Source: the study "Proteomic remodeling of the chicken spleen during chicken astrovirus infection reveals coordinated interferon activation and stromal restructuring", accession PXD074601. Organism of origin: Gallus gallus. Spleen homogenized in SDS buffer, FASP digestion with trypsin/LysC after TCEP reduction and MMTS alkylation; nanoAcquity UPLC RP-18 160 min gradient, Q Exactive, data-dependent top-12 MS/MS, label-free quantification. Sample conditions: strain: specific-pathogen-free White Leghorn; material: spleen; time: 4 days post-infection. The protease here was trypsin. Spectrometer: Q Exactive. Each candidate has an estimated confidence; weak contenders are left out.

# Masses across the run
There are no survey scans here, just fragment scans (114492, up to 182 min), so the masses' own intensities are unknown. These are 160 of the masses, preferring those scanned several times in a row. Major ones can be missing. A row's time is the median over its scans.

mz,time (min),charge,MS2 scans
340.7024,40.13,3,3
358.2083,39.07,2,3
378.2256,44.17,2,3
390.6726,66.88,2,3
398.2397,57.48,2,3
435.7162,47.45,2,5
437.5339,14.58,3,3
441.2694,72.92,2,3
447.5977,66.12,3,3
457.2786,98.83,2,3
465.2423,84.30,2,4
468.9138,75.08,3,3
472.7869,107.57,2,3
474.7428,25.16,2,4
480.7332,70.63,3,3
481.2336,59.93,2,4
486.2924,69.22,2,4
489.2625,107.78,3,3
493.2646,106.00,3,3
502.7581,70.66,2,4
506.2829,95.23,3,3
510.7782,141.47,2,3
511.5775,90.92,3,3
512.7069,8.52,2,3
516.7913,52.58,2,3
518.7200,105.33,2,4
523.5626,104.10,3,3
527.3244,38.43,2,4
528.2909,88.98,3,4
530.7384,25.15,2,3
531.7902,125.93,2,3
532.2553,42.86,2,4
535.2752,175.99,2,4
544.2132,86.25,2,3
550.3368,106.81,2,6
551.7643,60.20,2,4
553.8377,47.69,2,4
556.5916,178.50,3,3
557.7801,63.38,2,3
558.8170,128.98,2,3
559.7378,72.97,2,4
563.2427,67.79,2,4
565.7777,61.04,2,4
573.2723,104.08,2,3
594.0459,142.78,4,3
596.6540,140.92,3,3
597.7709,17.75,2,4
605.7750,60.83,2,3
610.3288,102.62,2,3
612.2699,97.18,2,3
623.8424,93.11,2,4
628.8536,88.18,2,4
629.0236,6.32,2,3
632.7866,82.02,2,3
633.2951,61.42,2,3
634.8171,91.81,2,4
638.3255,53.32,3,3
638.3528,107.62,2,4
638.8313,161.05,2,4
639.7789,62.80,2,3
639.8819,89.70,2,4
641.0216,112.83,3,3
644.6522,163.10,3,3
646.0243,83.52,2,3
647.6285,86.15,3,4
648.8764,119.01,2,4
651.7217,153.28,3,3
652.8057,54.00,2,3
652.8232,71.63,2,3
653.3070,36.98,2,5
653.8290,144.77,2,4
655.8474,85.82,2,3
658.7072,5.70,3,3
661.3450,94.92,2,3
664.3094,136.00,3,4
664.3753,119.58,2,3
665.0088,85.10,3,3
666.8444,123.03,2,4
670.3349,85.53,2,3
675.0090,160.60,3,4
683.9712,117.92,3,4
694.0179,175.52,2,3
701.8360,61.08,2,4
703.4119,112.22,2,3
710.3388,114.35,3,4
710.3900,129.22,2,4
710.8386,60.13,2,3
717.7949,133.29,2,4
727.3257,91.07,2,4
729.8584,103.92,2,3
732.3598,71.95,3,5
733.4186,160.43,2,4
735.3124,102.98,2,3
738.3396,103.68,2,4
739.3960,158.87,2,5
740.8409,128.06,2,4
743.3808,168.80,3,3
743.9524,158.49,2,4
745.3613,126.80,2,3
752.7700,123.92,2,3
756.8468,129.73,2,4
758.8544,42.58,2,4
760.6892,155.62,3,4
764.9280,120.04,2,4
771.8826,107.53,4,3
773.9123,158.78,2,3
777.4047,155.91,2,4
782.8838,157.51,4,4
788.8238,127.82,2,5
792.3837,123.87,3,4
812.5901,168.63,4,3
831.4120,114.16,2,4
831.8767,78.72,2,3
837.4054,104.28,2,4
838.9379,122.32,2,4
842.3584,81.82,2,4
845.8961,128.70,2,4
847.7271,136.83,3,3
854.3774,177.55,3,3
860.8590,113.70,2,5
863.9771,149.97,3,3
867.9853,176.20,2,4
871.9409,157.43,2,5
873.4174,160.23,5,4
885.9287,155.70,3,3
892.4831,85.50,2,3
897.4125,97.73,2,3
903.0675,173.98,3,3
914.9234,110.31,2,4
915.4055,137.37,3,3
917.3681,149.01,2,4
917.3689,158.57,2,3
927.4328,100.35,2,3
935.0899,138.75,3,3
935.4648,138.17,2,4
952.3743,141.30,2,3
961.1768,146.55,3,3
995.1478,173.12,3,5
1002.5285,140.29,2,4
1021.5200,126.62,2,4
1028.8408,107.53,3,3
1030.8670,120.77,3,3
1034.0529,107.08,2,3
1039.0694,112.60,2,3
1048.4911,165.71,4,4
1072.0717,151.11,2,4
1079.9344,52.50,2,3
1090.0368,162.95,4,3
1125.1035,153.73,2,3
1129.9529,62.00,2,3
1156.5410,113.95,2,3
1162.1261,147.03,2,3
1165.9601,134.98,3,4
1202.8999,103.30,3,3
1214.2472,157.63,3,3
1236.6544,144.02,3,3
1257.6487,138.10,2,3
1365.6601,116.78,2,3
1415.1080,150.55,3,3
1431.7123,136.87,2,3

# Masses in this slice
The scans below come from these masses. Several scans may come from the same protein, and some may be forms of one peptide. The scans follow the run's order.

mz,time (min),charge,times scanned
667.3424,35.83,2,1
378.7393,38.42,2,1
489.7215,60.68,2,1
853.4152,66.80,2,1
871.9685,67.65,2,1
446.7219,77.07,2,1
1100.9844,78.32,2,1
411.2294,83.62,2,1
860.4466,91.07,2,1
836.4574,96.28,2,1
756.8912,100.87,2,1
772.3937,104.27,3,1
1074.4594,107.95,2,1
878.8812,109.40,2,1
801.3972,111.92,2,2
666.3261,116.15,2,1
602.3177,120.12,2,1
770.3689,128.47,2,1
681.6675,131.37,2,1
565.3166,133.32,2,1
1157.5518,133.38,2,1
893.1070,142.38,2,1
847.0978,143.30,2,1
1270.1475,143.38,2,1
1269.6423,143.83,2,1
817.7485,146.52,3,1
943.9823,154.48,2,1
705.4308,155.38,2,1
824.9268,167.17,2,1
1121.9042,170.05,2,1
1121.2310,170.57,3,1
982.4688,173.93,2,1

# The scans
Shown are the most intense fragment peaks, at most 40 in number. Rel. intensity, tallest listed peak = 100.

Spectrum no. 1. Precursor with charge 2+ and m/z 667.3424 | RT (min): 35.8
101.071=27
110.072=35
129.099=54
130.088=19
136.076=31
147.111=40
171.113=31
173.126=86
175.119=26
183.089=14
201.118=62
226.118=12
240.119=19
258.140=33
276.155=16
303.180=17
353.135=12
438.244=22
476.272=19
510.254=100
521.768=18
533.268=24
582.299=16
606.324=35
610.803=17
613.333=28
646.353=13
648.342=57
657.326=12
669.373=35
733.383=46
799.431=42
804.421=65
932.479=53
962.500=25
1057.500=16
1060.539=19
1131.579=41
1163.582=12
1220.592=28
Labelled peaks: Imm-H 110.072, y1-NH3+ 130.088, Imm-Y 136.076, y1+ 147.111, b2+ 171.113, b3+ 258.140, y2+ 276.155, y4+ 476.272, y10++ 582.299, y11++ 610.803, y5+ 613.333, y7+ 799.431, y8+ 962.500, y10+ 1163.582, y11+ 1220.592
Leading candidate: IGSNYSVHTVEK
Chance of being right: 99%
Source protein: Sulfide:quinone oxidoreductase, mitochondrial (SQOR, A0A8V0YSC1)

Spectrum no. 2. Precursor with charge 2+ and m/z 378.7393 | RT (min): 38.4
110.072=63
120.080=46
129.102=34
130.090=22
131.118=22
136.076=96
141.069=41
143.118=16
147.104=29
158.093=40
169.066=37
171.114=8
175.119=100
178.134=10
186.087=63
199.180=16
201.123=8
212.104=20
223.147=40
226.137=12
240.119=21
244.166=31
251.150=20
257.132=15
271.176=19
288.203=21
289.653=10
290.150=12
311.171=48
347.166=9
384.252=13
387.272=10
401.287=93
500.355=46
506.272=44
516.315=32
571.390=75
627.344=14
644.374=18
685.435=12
Labelled peaks: a2+ 158.093, y1+ 175.119, b2+ 186.087, y2-NH3+ 271.176, y2+ 288.203, y3+ 401.287, y4+ 500.355, y5+ 571.390, y6+ 685.435
Leading candidate: ANAVLIR
Chance of being right: 98%
Source protein: Guanine nucleotide-binding protein subunit alpha (GNA11, Q71RI7)

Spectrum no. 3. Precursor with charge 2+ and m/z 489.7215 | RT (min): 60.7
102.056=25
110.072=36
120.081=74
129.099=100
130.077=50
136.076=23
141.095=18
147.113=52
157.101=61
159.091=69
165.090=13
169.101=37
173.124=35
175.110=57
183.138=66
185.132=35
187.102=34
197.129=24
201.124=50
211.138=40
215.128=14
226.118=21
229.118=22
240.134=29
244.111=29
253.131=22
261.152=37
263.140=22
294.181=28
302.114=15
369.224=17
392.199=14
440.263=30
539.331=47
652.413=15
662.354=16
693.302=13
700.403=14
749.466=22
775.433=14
Labelled peaks: a1+ 102.056, y1+ 147.113, Imm-W 159.091, y2+ 261.152, y3+ 392.199, y5+ 693.302
Leading candidate: EGVDWMNK
Chance of being right: 65%
Source protein: NADH dehydrogenase [ubiquinone] flavoprotein 1, mitochondrial (NDUFV1, Q5ZHS2), if the peptide is right

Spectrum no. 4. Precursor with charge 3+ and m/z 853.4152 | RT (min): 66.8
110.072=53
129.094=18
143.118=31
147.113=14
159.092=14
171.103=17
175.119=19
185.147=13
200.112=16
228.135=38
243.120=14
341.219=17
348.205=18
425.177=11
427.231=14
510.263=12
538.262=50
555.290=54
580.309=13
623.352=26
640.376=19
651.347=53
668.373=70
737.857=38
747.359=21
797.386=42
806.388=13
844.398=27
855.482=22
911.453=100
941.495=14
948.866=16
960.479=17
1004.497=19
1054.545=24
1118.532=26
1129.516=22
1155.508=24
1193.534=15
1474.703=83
Labelled peaks: Imm-H 110.072, a2+ 143.118, y1+ 175.119, b3+ 228.135, internal PLH 348.205, internal EGTH 425.177, y14++ 737.857, y7+ 797.386, y15++ 806.388, y17++ 911.453, y19++ 1004.497, y10+ 1118.532, y21++ 1129.516, y23++ 1193.534, y14+ 1474.703
Leading candidate: GLGAC[Methylthio]TSVPLHPSTAPSHPTEGTHR with an M+2 precursor
Chance of being right: 90%
Source protein: NIF3-like protein 1 (NIF3L1, A0A8V1A000)

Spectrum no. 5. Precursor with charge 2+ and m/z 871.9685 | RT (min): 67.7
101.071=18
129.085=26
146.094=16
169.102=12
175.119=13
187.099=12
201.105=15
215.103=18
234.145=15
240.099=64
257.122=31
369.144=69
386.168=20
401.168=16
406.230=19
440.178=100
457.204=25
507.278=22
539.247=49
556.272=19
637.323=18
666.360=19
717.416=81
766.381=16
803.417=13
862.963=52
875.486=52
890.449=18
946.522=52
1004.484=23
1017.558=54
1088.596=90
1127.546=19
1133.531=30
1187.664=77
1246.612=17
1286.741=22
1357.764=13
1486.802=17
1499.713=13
Labelled peaks: a1+ 101.071, y2+ 234.145, b2-NH3+ 240.099, b2+ 257.122, b3-NH3+ 369.144, b3+ 386.168, y4+ 406.230, b4-NH3+ 440.178, b4+ 457.204, y5+ 507.278, b5-NH3+ 539.247, b5+ 556.272, y7+ 717.416, parent-H2O++ 862.963, y9+ 875.486, y10+ 946.522, y11+ 1017.558, y12+ 1088.596, y13+ 1187.664, y14+ 1286.741, y15+ 1357.764, y16+ 1486.802
Leading candidate: QQEAVVAAAGTPLTTASK
Chance of being right: 99%
Source protein: Golgi resident protein GCP60 (RCJMB04_21m6, Q5ZJ14)

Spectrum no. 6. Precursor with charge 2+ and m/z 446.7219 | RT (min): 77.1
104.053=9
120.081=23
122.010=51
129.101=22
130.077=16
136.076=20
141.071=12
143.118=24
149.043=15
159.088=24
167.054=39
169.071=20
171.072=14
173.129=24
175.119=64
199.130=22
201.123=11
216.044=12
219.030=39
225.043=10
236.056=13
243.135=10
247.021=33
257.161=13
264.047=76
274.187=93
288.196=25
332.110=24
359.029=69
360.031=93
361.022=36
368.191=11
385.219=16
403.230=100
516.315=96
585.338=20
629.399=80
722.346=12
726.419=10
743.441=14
Labelled peaks: a1+ 122.010, y1+ 175.119, a2+ 236.056, internal IE 243.135, b2-NH3+ 247.021, y2-NH3+ 257.161, b2+ 264.047, y2+ 274.187, y3-H2O+ 385.219, y3+ 403.230, y4+ 516.315, y5+ 629.399, y6-NH3+ 726.419, y6+ 743.441
Leading candidate: C[Methylthio]NLIEVR
Chance of being right: 99%
Source protein: Sulfide:quinone oxidoreductase, mitochondrial (SQOR, A0A8V0YSC1)

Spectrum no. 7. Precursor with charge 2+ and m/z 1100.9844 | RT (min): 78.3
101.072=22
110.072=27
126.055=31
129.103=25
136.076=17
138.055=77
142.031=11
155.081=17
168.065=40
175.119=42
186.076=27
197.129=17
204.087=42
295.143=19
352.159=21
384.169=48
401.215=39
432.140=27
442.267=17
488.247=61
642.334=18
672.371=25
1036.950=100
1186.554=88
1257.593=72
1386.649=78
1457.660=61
Labelled peaks: a2+ 101.072, internal GP 155.081, y1+ 175.119, y3+ 401.215, b5+ 432.140, y4+ 488.247, y6+ 672.371, y21++ 1036.950, y12+ 1186.554, y13+ 1257.593, y14+ 1386.649, y15+ 1457.660
Leading candidate: AGPGC[Methylthio]PSQAEAGGEEAAALSPER
Chance of being right: 90%
Source protein: Golgi resident protein GCP60 (RCJMB04_21m6, Q5ZJ14)

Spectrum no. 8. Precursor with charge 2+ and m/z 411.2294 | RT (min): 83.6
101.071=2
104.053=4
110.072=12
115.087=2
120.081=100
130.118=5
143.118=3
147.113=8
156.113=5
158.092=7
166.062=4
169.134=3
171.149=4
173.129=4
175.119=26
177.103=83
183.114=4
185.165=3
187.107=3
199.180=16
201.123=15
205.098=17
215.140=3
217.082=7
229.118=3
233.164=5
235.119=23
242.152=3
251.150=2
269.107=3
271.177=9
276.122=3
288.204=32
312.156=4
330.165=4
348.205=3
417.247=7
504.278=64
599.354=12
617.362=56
Labelled peaks: Imm-F 120.081, y1-NH3+ 158.092, internal LS-CO 173.129, y1+ 175.119, a2+ 177.103, internal LS-H2O 183.114, internal LS 201.123, b2+ 205.098, internal SE 217.082, y2-NH3+ 271.177, y2+ 288.204, internal LSE-H2O 312.156, internal LSE 330.165, y3+ 417.247, y4+ 504.278, y5-H2O+ 599.354, y5+ 617.362
Leading candidate: GFLSELR
Chance of being right: 99%
Source protein: NIF3-like protein 1 (NIF3L1, A0A8V1A000)

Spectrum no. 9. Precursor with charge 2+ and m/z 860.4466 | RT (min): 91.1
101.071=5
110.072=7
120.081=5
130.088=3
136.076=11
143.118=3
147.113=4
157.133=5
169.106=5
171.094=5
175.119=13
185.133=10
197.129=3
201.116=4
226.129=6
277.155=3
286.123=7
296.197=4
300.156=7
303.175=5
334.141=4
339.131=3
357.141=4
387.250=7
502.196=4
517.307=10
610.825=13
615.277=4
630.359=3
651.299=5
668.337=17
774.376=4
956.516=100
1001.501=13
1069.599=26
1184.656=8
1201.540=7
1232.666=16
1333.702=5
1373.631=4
Labelled peaks: Imm-Q 101.071, Imm-Y 136.076, a2+ 157.133, y1+ 175.119, internal YL 277.155, b3+ 300.156, y5+ 630.359, b6+ 651.299, y8+ 956.516, y9+ 1069.599, y10+ 1232.666, y11+ 1333.702
Leading candidate: IADSTYLPTQQDVLR
Chance of being right: 99%
Source protein: a variant or close relative of Guanine nucleotide-binding protein subunit alpha (GNA11, Q71RI7)

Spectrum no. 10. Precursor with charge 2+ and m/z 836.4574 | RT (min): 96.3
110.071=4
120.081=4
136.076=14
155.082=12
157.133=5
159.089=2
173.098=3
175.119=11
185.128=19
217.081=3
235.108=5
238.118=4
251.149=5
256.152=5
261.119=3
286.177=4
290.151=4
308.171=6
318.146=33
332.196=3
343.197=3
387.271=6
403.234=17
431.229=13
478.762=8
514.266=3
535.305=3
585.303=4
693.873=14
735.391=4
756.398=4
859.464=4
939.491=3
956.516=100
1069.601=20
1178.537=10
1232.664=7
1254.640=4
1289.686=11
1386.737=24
Labelled peaks: Imm-Y 136.076, internal PG 155.082, a2+ 157.133, y1+ 175.119, b2+ 185.128, b3+ 286.177, internal PGY 318.146, y3+ 387.271, internal PGYL 431.229, y8++ 478.762, y9++ 535.305, b6-H2O+ 585.303, y12++ 693.873, y13-H2O++ 735.391, y7+ 859.464, y8-NH3+ 939.491, y8+ 956.516, y9+ 1069.601, y10+ 1232.664, y11+ 1289.686, y12+ 1386.737
Leading candidate: IATPGYLPTQQDVLR
Chance of being right: 99%
Source protein: Guanine nucleotide-binding protein subunit alpha (GNA11, Q71RI7)

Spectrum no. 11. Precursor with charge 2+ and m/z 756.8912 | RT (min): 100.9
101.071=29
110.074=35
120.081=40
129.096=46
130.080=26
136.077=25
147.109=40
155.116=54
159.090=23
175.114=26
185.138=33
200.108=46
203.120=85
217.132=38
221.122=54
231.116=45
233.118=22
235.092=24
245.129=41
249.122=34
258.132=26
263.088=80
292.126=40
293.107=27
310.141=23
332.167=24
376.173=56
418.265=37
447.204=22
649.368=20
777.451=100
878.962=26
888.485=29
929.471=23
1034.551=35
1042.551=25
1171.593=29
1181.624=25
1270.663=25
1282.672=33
Labelled peaks: Imm-Q 101.071, Imm-F 120.081, Imm-Y 136.077, a2+ 203.120, b2+ 231.116, b3+ 332.167, y4+ 418.265, y7+ 777.451, y8-NH3+ 888.485, y9+ 1034.551, y10+ 1181.624, y11+ 1282.672
Leading candidate: VMTFEQPYVSAIK
Chance of being right: 90%
Source protein: Guanine nucleotide-binding protein subunit alpha (GNA11, Q71RI7)

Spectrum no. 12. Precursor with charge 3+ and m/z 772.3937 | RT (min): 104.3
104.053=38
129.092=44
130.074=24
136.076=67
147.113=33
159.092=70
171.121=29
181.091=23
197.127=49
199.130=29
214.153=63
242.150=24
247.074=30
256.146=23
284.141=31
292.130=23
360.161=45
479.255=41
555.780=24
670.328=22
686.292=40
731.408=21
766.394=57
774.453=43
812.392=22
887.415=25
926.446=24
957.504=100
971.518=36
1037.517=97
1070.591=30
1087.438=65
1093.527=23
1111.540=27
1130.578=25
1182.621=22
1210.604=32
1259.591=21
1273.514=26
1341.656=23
Labelled peaks: Imm-M 104.053, y1+ 147.113, Imm-W 159.092, a2+ 214.153, b2+ 242.150, y8++ 479.255, b11-H2O++ 555.780, y6+ 731.408, parent-H2O+++ 766.394, b16-H2O++ 812.392, b18-H2O++ 926.446, y8+ 957.504, y19++ 1037.517, b11-NH3+ 1111.540, b12-NH3+ 1210.604, b13-NH3+ 1341.656
Leading candidate: QLSASARPTESVMPEGVEWIK
Chance of being right: 60%
Source protein: Sulfide:quinone oxidoreductase, mitochondrial (SQOR, A0A8V0YSC1), if the peptide is right

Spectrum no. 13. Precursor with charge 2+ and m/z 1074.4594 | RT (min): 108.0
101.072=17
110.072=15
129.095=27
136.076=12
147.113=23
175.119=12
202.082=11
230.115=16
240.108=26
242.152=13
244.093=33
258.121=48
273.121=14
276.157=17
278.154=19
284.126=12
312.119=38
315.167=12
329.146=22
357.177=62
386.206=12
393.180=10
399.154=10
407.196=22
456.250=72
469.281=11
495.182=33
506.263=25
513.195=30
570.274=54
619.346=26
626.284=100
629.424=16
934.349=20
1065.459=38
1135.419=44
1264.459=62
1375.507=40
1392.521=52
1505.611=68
Labelled peaks: a1+ 101.072, Imm-Y 136.076, y1+ 147.113, internal SN 202.082, a2+ 230.115, internal LQ 242.152, internal ASN 273.121, y2+ 276.157, b3-NH3+ 312.119, internal SNL 315.167, b3+ 329.146, internal ASNL 386.206, b4-NH3+ 399.154, y3+ 407.196, internal NLLQ 469.281, b5-NH3+ 513.195, b6-NH3+ 626.284, y7+ 934.349, parent-H2O++ 1065.459, y9+ 1135.419, y10+ 1264.459, y11-NH3+ 1375.507, y11+ 1392.521, y12+ 1505.611
Leading candidate: QEASNLLQESNC[Methylthio]SQYMEK
Chance of being right: 99%
Source protein: Cullin-2 (CUL2, A0A8V0XHD8)

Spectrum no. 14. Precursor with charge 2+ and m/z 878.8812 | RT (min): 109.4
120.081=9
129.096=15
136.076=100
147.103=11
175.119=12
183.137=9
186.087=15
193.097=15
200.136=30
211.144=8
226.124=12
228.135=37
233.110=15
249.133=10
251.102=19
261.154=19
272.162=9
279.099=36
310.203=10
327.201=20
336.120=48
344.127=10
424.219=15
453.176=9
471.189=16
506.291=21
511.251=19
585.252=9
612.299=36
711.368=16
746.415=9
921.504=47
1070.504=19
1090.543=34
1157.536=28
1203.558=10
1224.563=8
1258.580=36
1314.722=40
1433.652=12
Labelled peaks: Imm-Y 136.076, internal PL 211.144, a2+ 251.102, y2+ 261.154, b2+ 279.099, b3+ 336.120, y3+ 424.219, y4+ 511.251, y5+ 612.299, y6+ 711.368, y8+ 921.504, y9+ 1070.504, y10+ 1157.536, y11+ 1258.580
Leading candidate: YDGYTSC[Methylthio]PLVTSYNK
Chance of being right: 99%
Source protein: Sulfide:quinone oxidoreductase, mitochondrial (SQOR, A0A8V0YSC1)

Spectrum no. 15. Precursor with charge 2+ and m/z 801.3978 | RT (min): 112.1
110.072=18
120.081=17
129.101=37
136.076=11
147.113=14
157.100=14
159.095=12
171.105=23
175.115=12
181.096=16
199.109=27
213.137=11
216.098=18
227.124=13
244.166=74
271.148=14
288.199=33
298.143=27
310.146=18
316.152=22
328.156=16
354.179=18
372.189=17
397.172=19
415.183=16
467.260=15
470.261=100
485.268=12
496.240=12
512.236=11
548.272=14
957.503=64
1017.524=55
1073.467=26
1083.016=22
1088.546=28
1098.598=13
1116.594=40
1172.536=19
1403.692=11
Labelled peaks: y1-H2O+ 129.101, y1+ 147.113, Imm-W 159.095, b2-H2O+ 181.096, b2+ 199.109, internal ESV 316.152, b4-H2O+ 397.172, b4+ 415.183, b5-H2O+ 496.240, internal PEGVE 512.236, y8+ 957.503, y9+ 1088.546, y12+ 1403.692
Leading candidate: PTESVMPEGVEWIK
Chance of being right: 90%
Source protein: Sulfide:quinone oxidoreductase, mitochondrial (SQOR, A0A8V0YSC1)

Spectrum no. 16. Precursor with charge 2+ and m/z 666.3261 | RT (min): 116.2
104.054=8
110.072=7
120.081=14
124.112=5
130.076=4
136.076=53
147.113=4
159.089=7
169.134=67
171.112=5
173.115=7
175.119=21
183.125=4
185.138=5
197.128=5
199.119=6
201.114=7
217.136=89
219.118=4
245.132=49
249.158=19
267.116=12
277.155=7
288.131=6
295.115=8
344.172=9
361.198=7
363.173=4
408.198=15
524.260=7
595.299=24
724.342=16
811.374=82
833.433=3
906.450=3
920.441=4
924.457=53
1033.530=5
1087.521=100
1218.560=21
Labelled peaks: Imm-M 104.054, Imm-Y 136.076, Imm-W 159.089, y1+ 175.119, a2+ 217.136, b2+ 245.132, internal YL-CO 249.158, internal YL 277.155, y2-NH3+ 344.172, y2+ 361.198, b3+ 408.198, y3+ 524.260, y4+ 595.299, y5+ 724.342, y6+ 811.374, y7-H2O+ 906.450, y7+ 924.457, y8+ 1087.521, y9+ 1218.560
Leading candidate: IMYLSEAYWR
Chance of being right: 99%
Source protein: Sulfide:quinone oxidoreductase, mitochondrial (SQOR, A0A8V0YSC1)

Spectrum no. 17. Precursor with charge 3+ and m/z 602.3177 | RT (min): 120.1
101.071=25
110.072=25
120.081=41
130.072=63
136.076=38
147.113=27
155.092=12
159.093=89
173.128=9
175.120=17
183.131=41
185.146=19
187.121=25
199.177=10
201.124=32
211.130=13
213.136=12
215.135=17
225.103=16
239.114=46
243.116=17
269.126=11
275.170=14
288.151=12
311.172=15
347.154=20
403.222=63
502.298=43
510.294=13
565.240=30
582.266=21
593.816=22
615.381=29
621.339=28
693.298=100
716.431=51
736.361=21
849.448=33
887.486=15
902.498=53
Labelled peaks: Imm-Q 101.071, Imm-H 110.072, Imm-Y 136.076, y1+ 147.113, Imm-W 159.093, y2-NH3+ 201.124, b2+ 239.114, y3+ 275.170, b5++ 347.154, y6+ 502.298, b4+ 565.240, y7+ 615.381, b5+ 693.298, y8+ 716.431, y9+ 902.498
Leading candidate: THYYQPLWTLVGAGAK
Chance of being right: 99%
Source protein: Sulfide:quinone oxidoreductase, mitochondrial (SQOR, A0A8V0YSC1)

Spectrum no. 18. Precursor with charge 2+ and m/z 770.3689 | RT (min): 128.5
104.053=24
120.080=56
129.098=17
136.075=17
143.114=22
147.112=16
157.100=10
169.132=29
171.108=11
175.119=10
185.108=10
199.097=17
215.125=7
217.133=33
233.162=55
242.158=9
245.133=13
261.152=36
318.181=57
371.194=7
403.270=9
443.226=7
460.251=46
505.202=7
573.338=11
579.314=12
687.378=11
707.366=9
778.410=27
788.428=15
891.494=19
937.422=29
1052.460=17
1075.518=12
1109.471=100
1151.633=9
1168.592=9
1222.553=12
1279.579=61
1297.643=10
Labelled peaks: Imm-F 120.080, y1+ 175.119, a2+ 233.162, b3+ 318.181, y4-NH3+ 443.226, y4+ 460.251, y5+ 573.338, y6+ 687.378, y7+ 788.428, y8+ 937.422, y10+ 1109.471, y11+ 1222.553, y12+ 1279.579
Leading candidate: IFGIGDC[Methylthio]TNLPTSR
Chance of being right: 99%
Source protein: Sulfide:quinone oxidoreductase, mitochondrial (SQOR, A0A8V0YSC1)

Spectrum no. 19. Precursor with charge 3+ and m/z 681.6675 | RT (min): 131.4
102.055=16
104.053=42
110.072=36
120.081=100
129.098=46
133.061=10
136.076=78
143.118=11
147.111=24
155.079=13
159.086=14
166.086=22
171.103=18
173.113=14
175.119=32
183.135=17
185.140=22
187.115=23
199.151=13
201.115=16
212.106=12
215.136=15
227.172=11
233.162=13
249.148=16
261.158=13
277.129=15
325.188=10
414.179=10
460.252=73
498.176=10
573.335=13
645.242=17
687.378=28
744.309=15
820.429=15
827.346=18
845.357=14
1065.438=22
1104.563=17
Labelled peaks: Imm-F 120.081, Imm-Y 136.076, y1+ 175.119, internal PNI 325.188, y4+ 460.252, y5+ 573.335, y6+ 687.378, b7+ 820.429
Leading candidate: KYPNIFGIGDC[Methylthio]TNLPTSR with an M+1 precursor
Chance of being right: 90%
Source protein: Sulfide:quinone oxidoreductase, mitochondrial (SQOR, A0A8V0YSC1)

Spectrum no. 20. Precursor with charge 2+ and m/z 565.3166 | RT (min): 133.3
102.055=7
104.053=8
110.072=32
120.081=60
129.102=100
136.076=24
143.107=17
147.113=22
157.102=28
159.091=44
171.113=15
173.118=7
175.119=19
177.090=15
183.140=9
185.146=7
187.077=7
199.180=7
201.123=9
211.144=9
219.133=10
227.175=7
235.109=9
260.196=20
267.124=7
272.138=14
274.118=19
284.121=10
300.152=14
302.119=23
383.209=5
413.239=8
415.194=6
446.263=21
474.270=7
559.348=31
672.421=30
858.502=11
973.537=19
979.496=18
Labelled peaks: Imm-E 102.055, a2+ 129.102, y1+ 147.113, Imm-W 159.091, internal LG 171.113, internal IL-CO 199.180, internal IL 227.175, y2+ 260.196, internal ILGE 413.239, y4+ 446.263, y5+ 559.348, y6+ 672.421, y7+ 858.502, y8+ 973.537
Leading candidate: GVDWILGEIK
Chance of being right: 99%
Source protein: NADH dehydrogenase [ubiquinone] flavoprotein 1, mitochondrial (NDUFV1, Q5ZHS2)

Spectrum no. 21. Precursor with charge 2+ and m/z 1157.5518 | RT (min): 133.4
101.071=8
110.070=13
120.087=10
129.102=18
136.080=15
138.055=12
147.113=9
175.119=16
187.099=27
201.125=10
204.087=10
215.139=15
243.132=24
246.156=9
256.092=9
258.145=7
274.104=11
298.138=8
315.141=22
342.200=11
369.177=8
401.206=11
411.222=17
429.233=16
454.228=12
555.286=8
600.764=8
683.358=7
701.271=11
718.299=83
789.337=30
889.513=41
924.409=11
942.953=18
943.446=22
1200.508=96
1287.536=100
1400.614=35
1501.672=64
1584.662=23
Labelled peaks: y1+ 175.119, internal LS 201.125, a2+ 215.139, b2+ 243.132, y2+ 246.156, internal EAP 298.138, b3+ 342.200, internal AEAP 369.177, b4-H2O+ 411.222, b4+ 429.233, y11++ 600.764, y6-NH3+ 701.271, y6+ 718.299, y7+ 789.337, y18++ 943.446, y11+ 1200.508, y12+ 1287.536, y13+ 1400.614, y14+ 1501.672
Leading candidate: LEVSVDGLTLSPNAEAPPC[Methylthio]EAR
Chance of being right: 99%
Source protein: Golgi resident protein GCP60 (RCJMB04_21m6, Q5ZJ14)

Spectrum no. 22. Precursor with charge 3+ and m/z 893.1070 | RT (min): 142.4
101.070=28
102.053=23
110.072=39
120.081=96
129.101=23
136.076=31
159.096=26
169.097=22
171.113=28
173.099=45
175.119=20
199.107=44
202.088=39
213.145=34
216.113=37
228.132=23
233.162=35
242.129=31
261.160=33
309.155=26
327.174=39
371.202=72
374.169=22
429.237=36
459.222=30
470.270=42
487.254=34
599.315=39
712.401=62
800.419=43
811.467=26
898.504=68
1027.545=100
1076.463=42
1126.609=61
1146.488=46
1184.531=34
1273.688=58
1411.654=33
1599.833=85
Labelled peaks: Imm-Q 101.070, Imm-H 110.072, Imm-F 120.081, y1-H2O+ 129.101, internal PT-CO 171.113, internal PT 199.107, internal NL 228.132, y3+ 371.202, b4+ 374.169, internal ESVL 429.237, y4+ 470.270, b5+ 487.254, y5+ 599.315, y6+ 712.401, y14++ 800.419, y7+ 811.467, y8+ 898.504, y9+ 1027.545, b10+ 1076.463, y10+ 1126.609, y11+ 1273.688, y14+ 1599.833
Leading candidate: ATSNLSQENMPTQFVESVLEVHSK with an M+2 precursor
Chance of being right: 98%
Source protein: Cullin-2 (CUL2, A0A8V0XHD8)

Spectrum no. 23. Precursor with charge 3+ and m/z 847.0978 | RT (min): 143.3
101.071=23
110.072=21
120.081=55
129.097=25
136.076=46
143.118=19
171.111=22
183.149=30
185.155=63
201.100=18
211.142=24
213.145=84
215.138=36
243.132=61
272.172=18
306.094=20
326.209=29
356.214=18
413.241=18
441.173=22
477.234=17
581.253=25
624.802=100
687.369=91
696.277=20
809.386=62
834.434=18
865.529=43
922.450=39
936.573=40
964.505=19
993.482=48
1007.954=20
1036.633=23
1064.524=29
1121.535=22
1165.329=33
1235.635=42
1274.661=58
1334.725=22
Labelled peaks: Imm-Q 101.071, Imm-F 120.081, Imm-Y 136.076, y4+ 477.234, y6+ 687.369, y7+ 834.434, y9+ 1064.524, y11+ 1274.661
Leading candidate: VILAEFDYNAQPLETFPIDQSK with an M+1 precursor
Chance of being right: 60%
Source protein: Sulfide:quinone oxidoreductase, mitochondrial (SQOR, A0A8V0YSC1), if the peptide is right

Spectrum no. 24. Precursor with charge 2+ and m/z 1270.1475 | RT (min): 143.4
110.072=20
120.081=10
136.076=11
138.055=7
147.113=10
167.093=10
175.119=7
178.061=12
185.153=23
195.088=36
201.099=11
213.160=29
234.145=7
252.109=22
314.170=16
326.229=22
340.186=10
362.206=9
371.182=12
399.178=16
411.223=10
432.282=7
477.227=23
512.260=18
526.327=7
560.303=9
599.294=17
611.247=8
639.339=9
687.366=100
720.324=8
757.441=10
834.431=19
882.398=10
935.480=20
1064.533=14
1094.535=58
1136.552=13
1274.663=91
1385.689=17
Labelled peaks: Imm-F 120.081, Imm-Y 136.076, y1+ 147.113, b2+ 213.160, y2+ 234.145, internal LAE 314.170, internal PLE 340.186, y3+ 362.206, y4+ 477.227, b5+ 526.327, y6+ 687.366, y7+ 834.431, y8+ 935.480, y9+ 1064.533, b10+ 1136.552, y11+ 1274.663, y12-NH3+ 1385.689
Leading candidate: VILAEFDYNAQPLETFPIDQSK with an M+1 precursor
Chance of being right: 99%
Source protein: Sulfide:quinone oxidoreductase, mitochondrial (SQOR, A0A8V0YSC1)

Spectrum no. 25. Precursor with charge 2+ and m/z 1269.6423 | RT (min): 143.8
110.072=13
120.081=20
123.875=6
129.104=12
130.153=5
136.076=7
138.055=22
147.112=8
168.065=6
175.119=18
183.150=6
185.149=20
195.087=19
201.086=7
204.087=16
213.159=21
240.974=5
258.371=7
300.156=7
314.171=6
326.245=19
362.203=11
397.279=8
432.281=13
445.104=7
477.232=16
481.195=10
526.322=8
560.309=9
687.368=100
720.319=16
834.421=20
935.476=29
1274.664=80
Labelled peaks: Imm-F 120.081, y1-H2O+ 129.104, Imm-Y 136.076, y1+ 147.112, internal AE 201.086, b2+ 213.159, internal LAE 314.171, b3+ 326.245, y3+ 362.203, b4+ 397.279, y4+ 477.232, b5+ 526.322, y6+ 687.368, y7+ 834.421, y8+ 935.476, y11+ 1274.664
Leading candidate: VILAEFDYNAQPLETFPIDQSK
Chance of being right: 99%
Source protein: Sulfide:quinone oxidoreductase, mitochondrial (SQOR, A0A8V0YSC1)

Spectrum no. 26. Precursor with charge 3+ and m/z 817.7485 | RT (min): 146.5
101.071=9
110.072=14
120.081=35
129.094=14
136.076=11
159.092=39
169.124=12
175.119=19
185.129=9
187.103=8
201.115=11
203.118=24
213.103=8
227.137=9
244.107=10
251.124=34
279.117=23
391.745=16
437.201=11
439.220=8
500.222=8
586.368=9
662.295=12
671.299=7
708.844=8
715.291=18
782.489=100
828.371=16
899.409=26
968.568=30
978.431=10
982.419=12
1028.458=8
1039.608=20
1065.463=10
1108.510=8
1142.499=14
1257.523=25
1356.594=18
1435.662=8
Labelled peaks: a1+ 101.071, Imm-H 110.072, Imm-W 159.092, y1+ 175.119, internal AL 185.129, y7++ 391.745, b9++ 500.222, y5+ 586.368, b13-H2O++ 662.295, b13++ 671.299, y7+ 782.489, y8+ 968.568, b9-NH3+ 982.419, y9+ 1039.608
Leading candidate: QIEGHTIC[Methylthio]ALGDGAAWPVQGLIR
Chance of being right: 90%
Source protein: NADH dehydrogenase [ubiquinone] flavoprotein 1, mitochondrial (NDUFV1, Q5ZHS2)

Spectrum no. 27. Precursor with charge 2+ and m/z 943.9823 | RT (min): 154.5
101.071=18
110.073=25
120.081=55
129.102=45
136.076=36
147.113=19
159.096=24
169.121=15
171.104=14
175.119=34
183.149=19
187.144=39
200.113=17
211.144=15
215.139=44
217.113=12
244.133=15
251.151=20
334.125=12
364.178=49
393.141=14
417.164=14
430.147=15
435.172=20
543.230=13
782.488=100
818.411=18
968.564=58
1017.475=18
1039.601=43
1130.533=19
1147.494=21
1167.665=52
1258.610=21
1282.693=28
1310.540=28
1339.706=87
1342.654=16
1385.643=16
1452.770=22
Against scan 26, the neutral mass is about 564.27 Da lighter. Recurring here: that scan's y1+, y7+, y8+ and y9+.
Labelled peaks: Imm-Q 101.071, y1+ 175.119, a2+ 187.144, b2+ 215.139, internal IC[Methylthio]A 334.125, b4-H2O+ 417.164, b4+ 435.172, y7+ 782.488, y8+ 968.564, y9+ 1039.601, y11+ 1167.665, y12+ 1282.693, y13+ 1339.706
Leading candidate: TIC[Methylthio]ALGDGAAWPVQGLIR
Chance of being right: 99%
Source protein: NADH dehydrogenase [ubiquinone] flavoprotein 1, mitochondrial (NDUFV1, Q5ZHS2)

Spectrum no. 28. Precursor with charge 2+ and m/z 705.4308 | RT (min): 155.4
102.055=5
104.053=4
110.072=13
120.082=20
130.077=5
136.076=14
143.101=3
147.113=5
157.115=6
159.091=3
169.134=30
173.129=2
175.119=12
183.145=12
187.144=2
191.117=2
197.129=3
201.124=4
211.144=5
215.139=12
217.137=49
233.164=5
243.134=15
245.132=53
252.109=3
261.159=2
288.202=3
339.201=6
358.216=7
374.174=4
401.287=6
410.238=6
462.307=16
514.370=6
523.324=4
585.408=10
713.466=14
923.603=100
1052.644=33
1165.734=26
Labelled peaks: Imm-E 102.055, Imm-M 104.053, y1+ 175.119, internal PL 211.144, internal IE-CO 215.139, a2+ 217.137, internal IE 243.134, b2+ 245.132, y2+ 288.202, internal PLQ 339.201, b3+ 358.216, internal MIE 374.174, y3+ 401.287, internal PLQA 410.238, y8++ 462.307, y4+ 514.370, internal PLQAI 523.324, y5+ 585.408, y6+ 713.466, y8+ 923.603, y9+ 1052.644, y10+ 1165.734
Leading candidate: LMIEPLQAILIR
Chance of being right: 99%
Source protein: Cullin-2 (CUL2, A0A8V0XHD8)

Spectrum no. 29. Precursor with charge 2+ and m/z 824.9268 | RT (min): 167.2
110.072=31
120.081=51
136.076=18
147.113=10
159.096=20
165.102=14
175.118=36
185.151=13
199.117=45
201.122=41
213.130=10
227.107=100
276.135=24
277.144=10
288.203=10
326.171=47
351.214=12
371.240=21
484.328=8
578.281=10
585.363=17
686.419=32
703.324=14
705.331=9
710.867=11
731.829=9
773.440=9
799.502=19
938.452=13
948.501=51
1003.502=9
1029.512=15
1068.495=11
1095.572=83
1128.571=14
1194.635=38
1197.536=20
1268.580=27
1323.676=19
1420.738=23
Labelled peaks: Imm-F 120.081, y1+ 175.118, a2+ 201.122, b3+ 326.171, y3+ 371.240, y4+ 484.328, y5+ 585.363, y6+ 686.419, y12++ 710.867, y7+ 799.502, y8+ 948.501, y9+ 1095.572, y10+ 1194.635, y11+ 1323.676, y12+ 1420.738
Leading candidate: DIPEVFC[Methylthio]LTTLPVR
Chance of being right: 99%
Source protein: NIF3-like protein 1 (NIF3L1, A0A8V1A000)

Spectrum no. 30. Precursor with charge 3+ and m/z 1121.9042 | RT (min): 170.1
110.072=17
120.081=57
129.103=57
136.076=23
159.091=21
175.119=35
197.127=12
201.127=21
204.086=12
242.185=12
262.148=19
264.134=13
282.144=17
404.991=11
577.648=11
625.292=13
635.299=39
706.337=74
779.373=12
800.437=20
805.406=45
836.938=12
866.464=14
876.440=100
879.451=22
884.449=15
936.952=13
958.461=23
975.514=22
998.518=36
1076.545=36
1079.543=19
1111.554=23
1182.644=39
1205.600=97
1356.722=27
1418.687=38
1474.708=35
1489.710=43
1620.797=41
Labelled peaks: Imm-F 120.081, y1+ 175.119, b2+ 242.185, internal PPFPAD 625.292, y5+ 635.299, y6+ 706.337, y7+ 805.406, b8+ 866.464, y8+ 876.440, y9+ 975.514, y10+ 1076.545, y11+ 1205.600, y13+ 1418.687, b14+ 1474.708
Leading candidate: LKPPFPADVGVFGC[Methylthio]PTTVANVETVAVAPTIC[Methylthio]R with an M+2 precursor
Chance of being right: 90%
Source protein: NADH dehydrogenase [ubiquinone] flavoprotein 1, mitochondrial (NDUFV1, Q5ZHS2)

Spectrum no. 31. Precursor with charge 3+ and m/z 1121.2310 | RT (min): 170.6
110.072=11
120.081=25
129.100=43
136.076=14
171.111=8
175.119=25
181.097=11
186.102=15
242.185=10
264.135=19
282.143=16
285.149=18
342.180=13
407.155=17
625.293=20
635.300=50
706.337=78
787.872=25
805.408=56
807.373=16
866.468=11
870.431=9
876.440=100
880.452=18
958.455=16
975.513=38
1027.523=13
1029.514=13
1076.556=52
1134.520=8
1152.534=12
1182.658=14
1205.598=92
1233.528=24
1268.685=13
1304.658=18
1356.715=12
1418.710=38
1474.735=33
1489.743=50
Labelled peaks: Imm-F 120.081, internal VA 171.111, y1+ 175.119, b2+ 242.185, internal PPF 342.180, internal PPFPAD 625.293, y5+ 635.300, y6+ 706.337, y7+ 805.408, b8+ 866.468, y8+ 876.440, y9+ 975.513, b20++ 1029.514, y10+ 1076.556, y11+ 1205.598, b12+ 1268.685, y12+ 1304.658, y13+ 1418.710, b14+ 1474.735, y14+ 1489.743
Leading candidate: LKPPFPADVGVFGC[Methylthio]PTTVANVETVAVAPTIC[Methylthio]R
Chance of being right: 90%
Source protein: NADH dehydrogenase [ubiquinone] flavoprotein 1, mitochondrial (NDUFV1, Q5ZHS2)

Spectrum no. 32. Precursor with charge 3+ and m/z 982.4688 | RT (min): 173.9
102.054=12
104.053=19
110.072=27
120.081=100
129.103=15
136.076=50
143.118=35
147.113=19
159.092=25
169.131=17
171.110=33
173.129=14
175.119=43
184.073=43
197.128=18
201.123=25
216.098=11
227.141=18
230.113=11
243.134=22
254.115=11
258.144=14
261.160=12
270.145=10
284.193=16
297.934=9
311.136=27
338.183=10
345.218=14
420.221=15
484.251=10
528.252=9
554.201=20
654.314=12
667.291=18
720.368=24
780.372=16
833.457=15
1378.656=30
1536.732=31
Labelled peaks: none
Leading candidate: none found

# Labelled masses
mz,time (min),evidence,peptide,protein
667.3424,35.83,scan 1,IGSNYSVHTVEK,SQOR
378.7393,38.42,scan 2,ANAVLIR,GNA11
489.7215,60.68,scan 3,EGVDWMNK (uncertain),"NDUFV1, if the peptide is right"
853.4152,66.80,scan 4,GLGAC[Methylthio]TSVPLHPSTAPSHPTEGTHR with an M+2 precursor,NIF3L1
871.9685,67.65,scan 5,QQEAVVAAAGTPLTTASK,Golgi resident protein GCP60 (Q5ZJ14)
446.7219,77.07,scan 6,C[Methylthio]NLIEVR,SQOR
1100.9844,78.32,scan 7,AGPGC[Methylthio]PSQAEAGGEEAAALSPER,Golgi resident protein GCP60 (Q5ZJ14)
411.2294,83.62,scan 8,GFLSELR,NIF3L1
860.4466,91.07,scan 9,IADSTYLPTQQDVLR,a variant or close relative of GNA11
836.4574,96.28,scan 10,IATPGYLPTQQDVLR,GNA11
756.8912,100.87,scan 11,VMTFEQPYVSAIK,GNA11
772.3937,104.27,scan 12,QLSASARPTESVMPEGVEWIK (uncertain),"SQOR, if the peptide is right"
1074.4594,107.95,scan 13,QEASNLLQESNC[Methylthio]SQYMEK,CUL2
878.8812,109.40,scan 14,YDGYTSC[Methylthio]PLVTSYNK,SQOR
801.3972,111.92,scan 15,PTESVMPEGVEWIK,SQOR
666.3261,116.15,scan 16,IMYLSEAYWR,SQOR
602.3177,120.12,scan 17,THYYQPLWTLVGAGAK,SQOR
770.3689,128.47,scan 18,IFGIGDC[Methylthio]TNLPTSR,SQOR
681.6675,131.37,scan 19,KYPNIFGIGDC[Methylthio]TNLPTSR with an M+1 precursor,SQOR
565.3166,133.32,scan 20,GVDWILGEIK,NDUFV1
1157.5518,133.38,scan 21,LEVSVDGLTLSPNAEAPPC[Methylthio]EAR,Golgi resident protein GCP60 (Q5ZJ14)
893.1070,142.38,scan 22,ATSNLSQENMPTQFVESVLEVHSK with an M+2 precursor,CUL2
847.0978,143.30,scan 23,VILAEFDYNAQPLETFPIDQSK with an M+1 precursor (uncertain),"SQOR, if the peptide is right"
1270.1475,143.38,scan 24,VILAEFDYNAQPLETFPIDQSK with an M+1 precursor,SQOR
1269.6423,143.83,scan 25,VILAEFDYNAQPLETFPIDQSK,SQOR
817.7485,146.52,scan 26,QIEGHTIC[Methylthio]ALGDGAAWPVQGLIR,NDUFV1
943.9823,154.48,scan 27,TIC[Methylthio]ALGDGAAWPVQGLIR,NDUFV1
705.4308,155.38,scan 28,LMIEPLQAILIR,CUL2
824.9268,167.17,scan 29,DIPEVFC[Methylthio]LTTLPVR,NIF3L1
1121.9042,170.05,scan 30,LKPPFPADVGVFGC[Methylthio]PTTVANVETVAVAPTIC[Methylthio]R with an M+2 precursor,NDUFV1
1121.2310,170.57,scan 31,LKPPFPADVGVFGC[Methylthio]PTTVANVETVAVAPTIC[Methylthio]R,NDUFV1
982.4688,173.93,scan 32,unassigned,-

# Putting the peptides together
- Scans 1, 6, 14, 15, 16, 17, 18, 19, 24 and 25: 9 peptides of Sulfide:quinone oxidoreductase, mitochondrial (SQOR, A0A8V0YSC1). These scans cover residues 79-94, 102-115, 166-177, 208-217, 261-267, 332-349 and 378-414 of its 455 residues. Scans 12 and 23 may belong here too.
- Scans 2, 9, 10 and 11: 4 peptides of Guanine nucleotide-binding protein subunit alpha (GNA11, Q71RI7) or of its close relatives.
- Scans 4, 8 and 29: 3 peptides of NIF3-like protein 1 (NIF3L1, A0A8V1A000). These scans cover residues 224-248, 268-281 and 426-432 of its 458 residues.
- Scans 5, 7 and 21: 3 peptides of Golgi resident protein GCP60 (RCJMB04_21m6, Q5ZJ14). These scans cover residues 10-31, 44-66 and 296-313 of its 519 residues.
- Scans 13, 22 and 28: 3 peptides of Cullin-2 (CUL2, A0A8V0XHD8). These scans cover residues 150-161, 250-267 and 355-378 of its 748 residues.
- Scans 20, 26, 27, 30 and 31: 4 peptides of NADH dehydrogenase [ubiquinone] flavoprotein 1, mitochondrial (NDUFV1, Q5ZHS2). These scans cover residues 68-77, 221-252 and 414-436 of its 459 residues. Scan 3 may belong here too.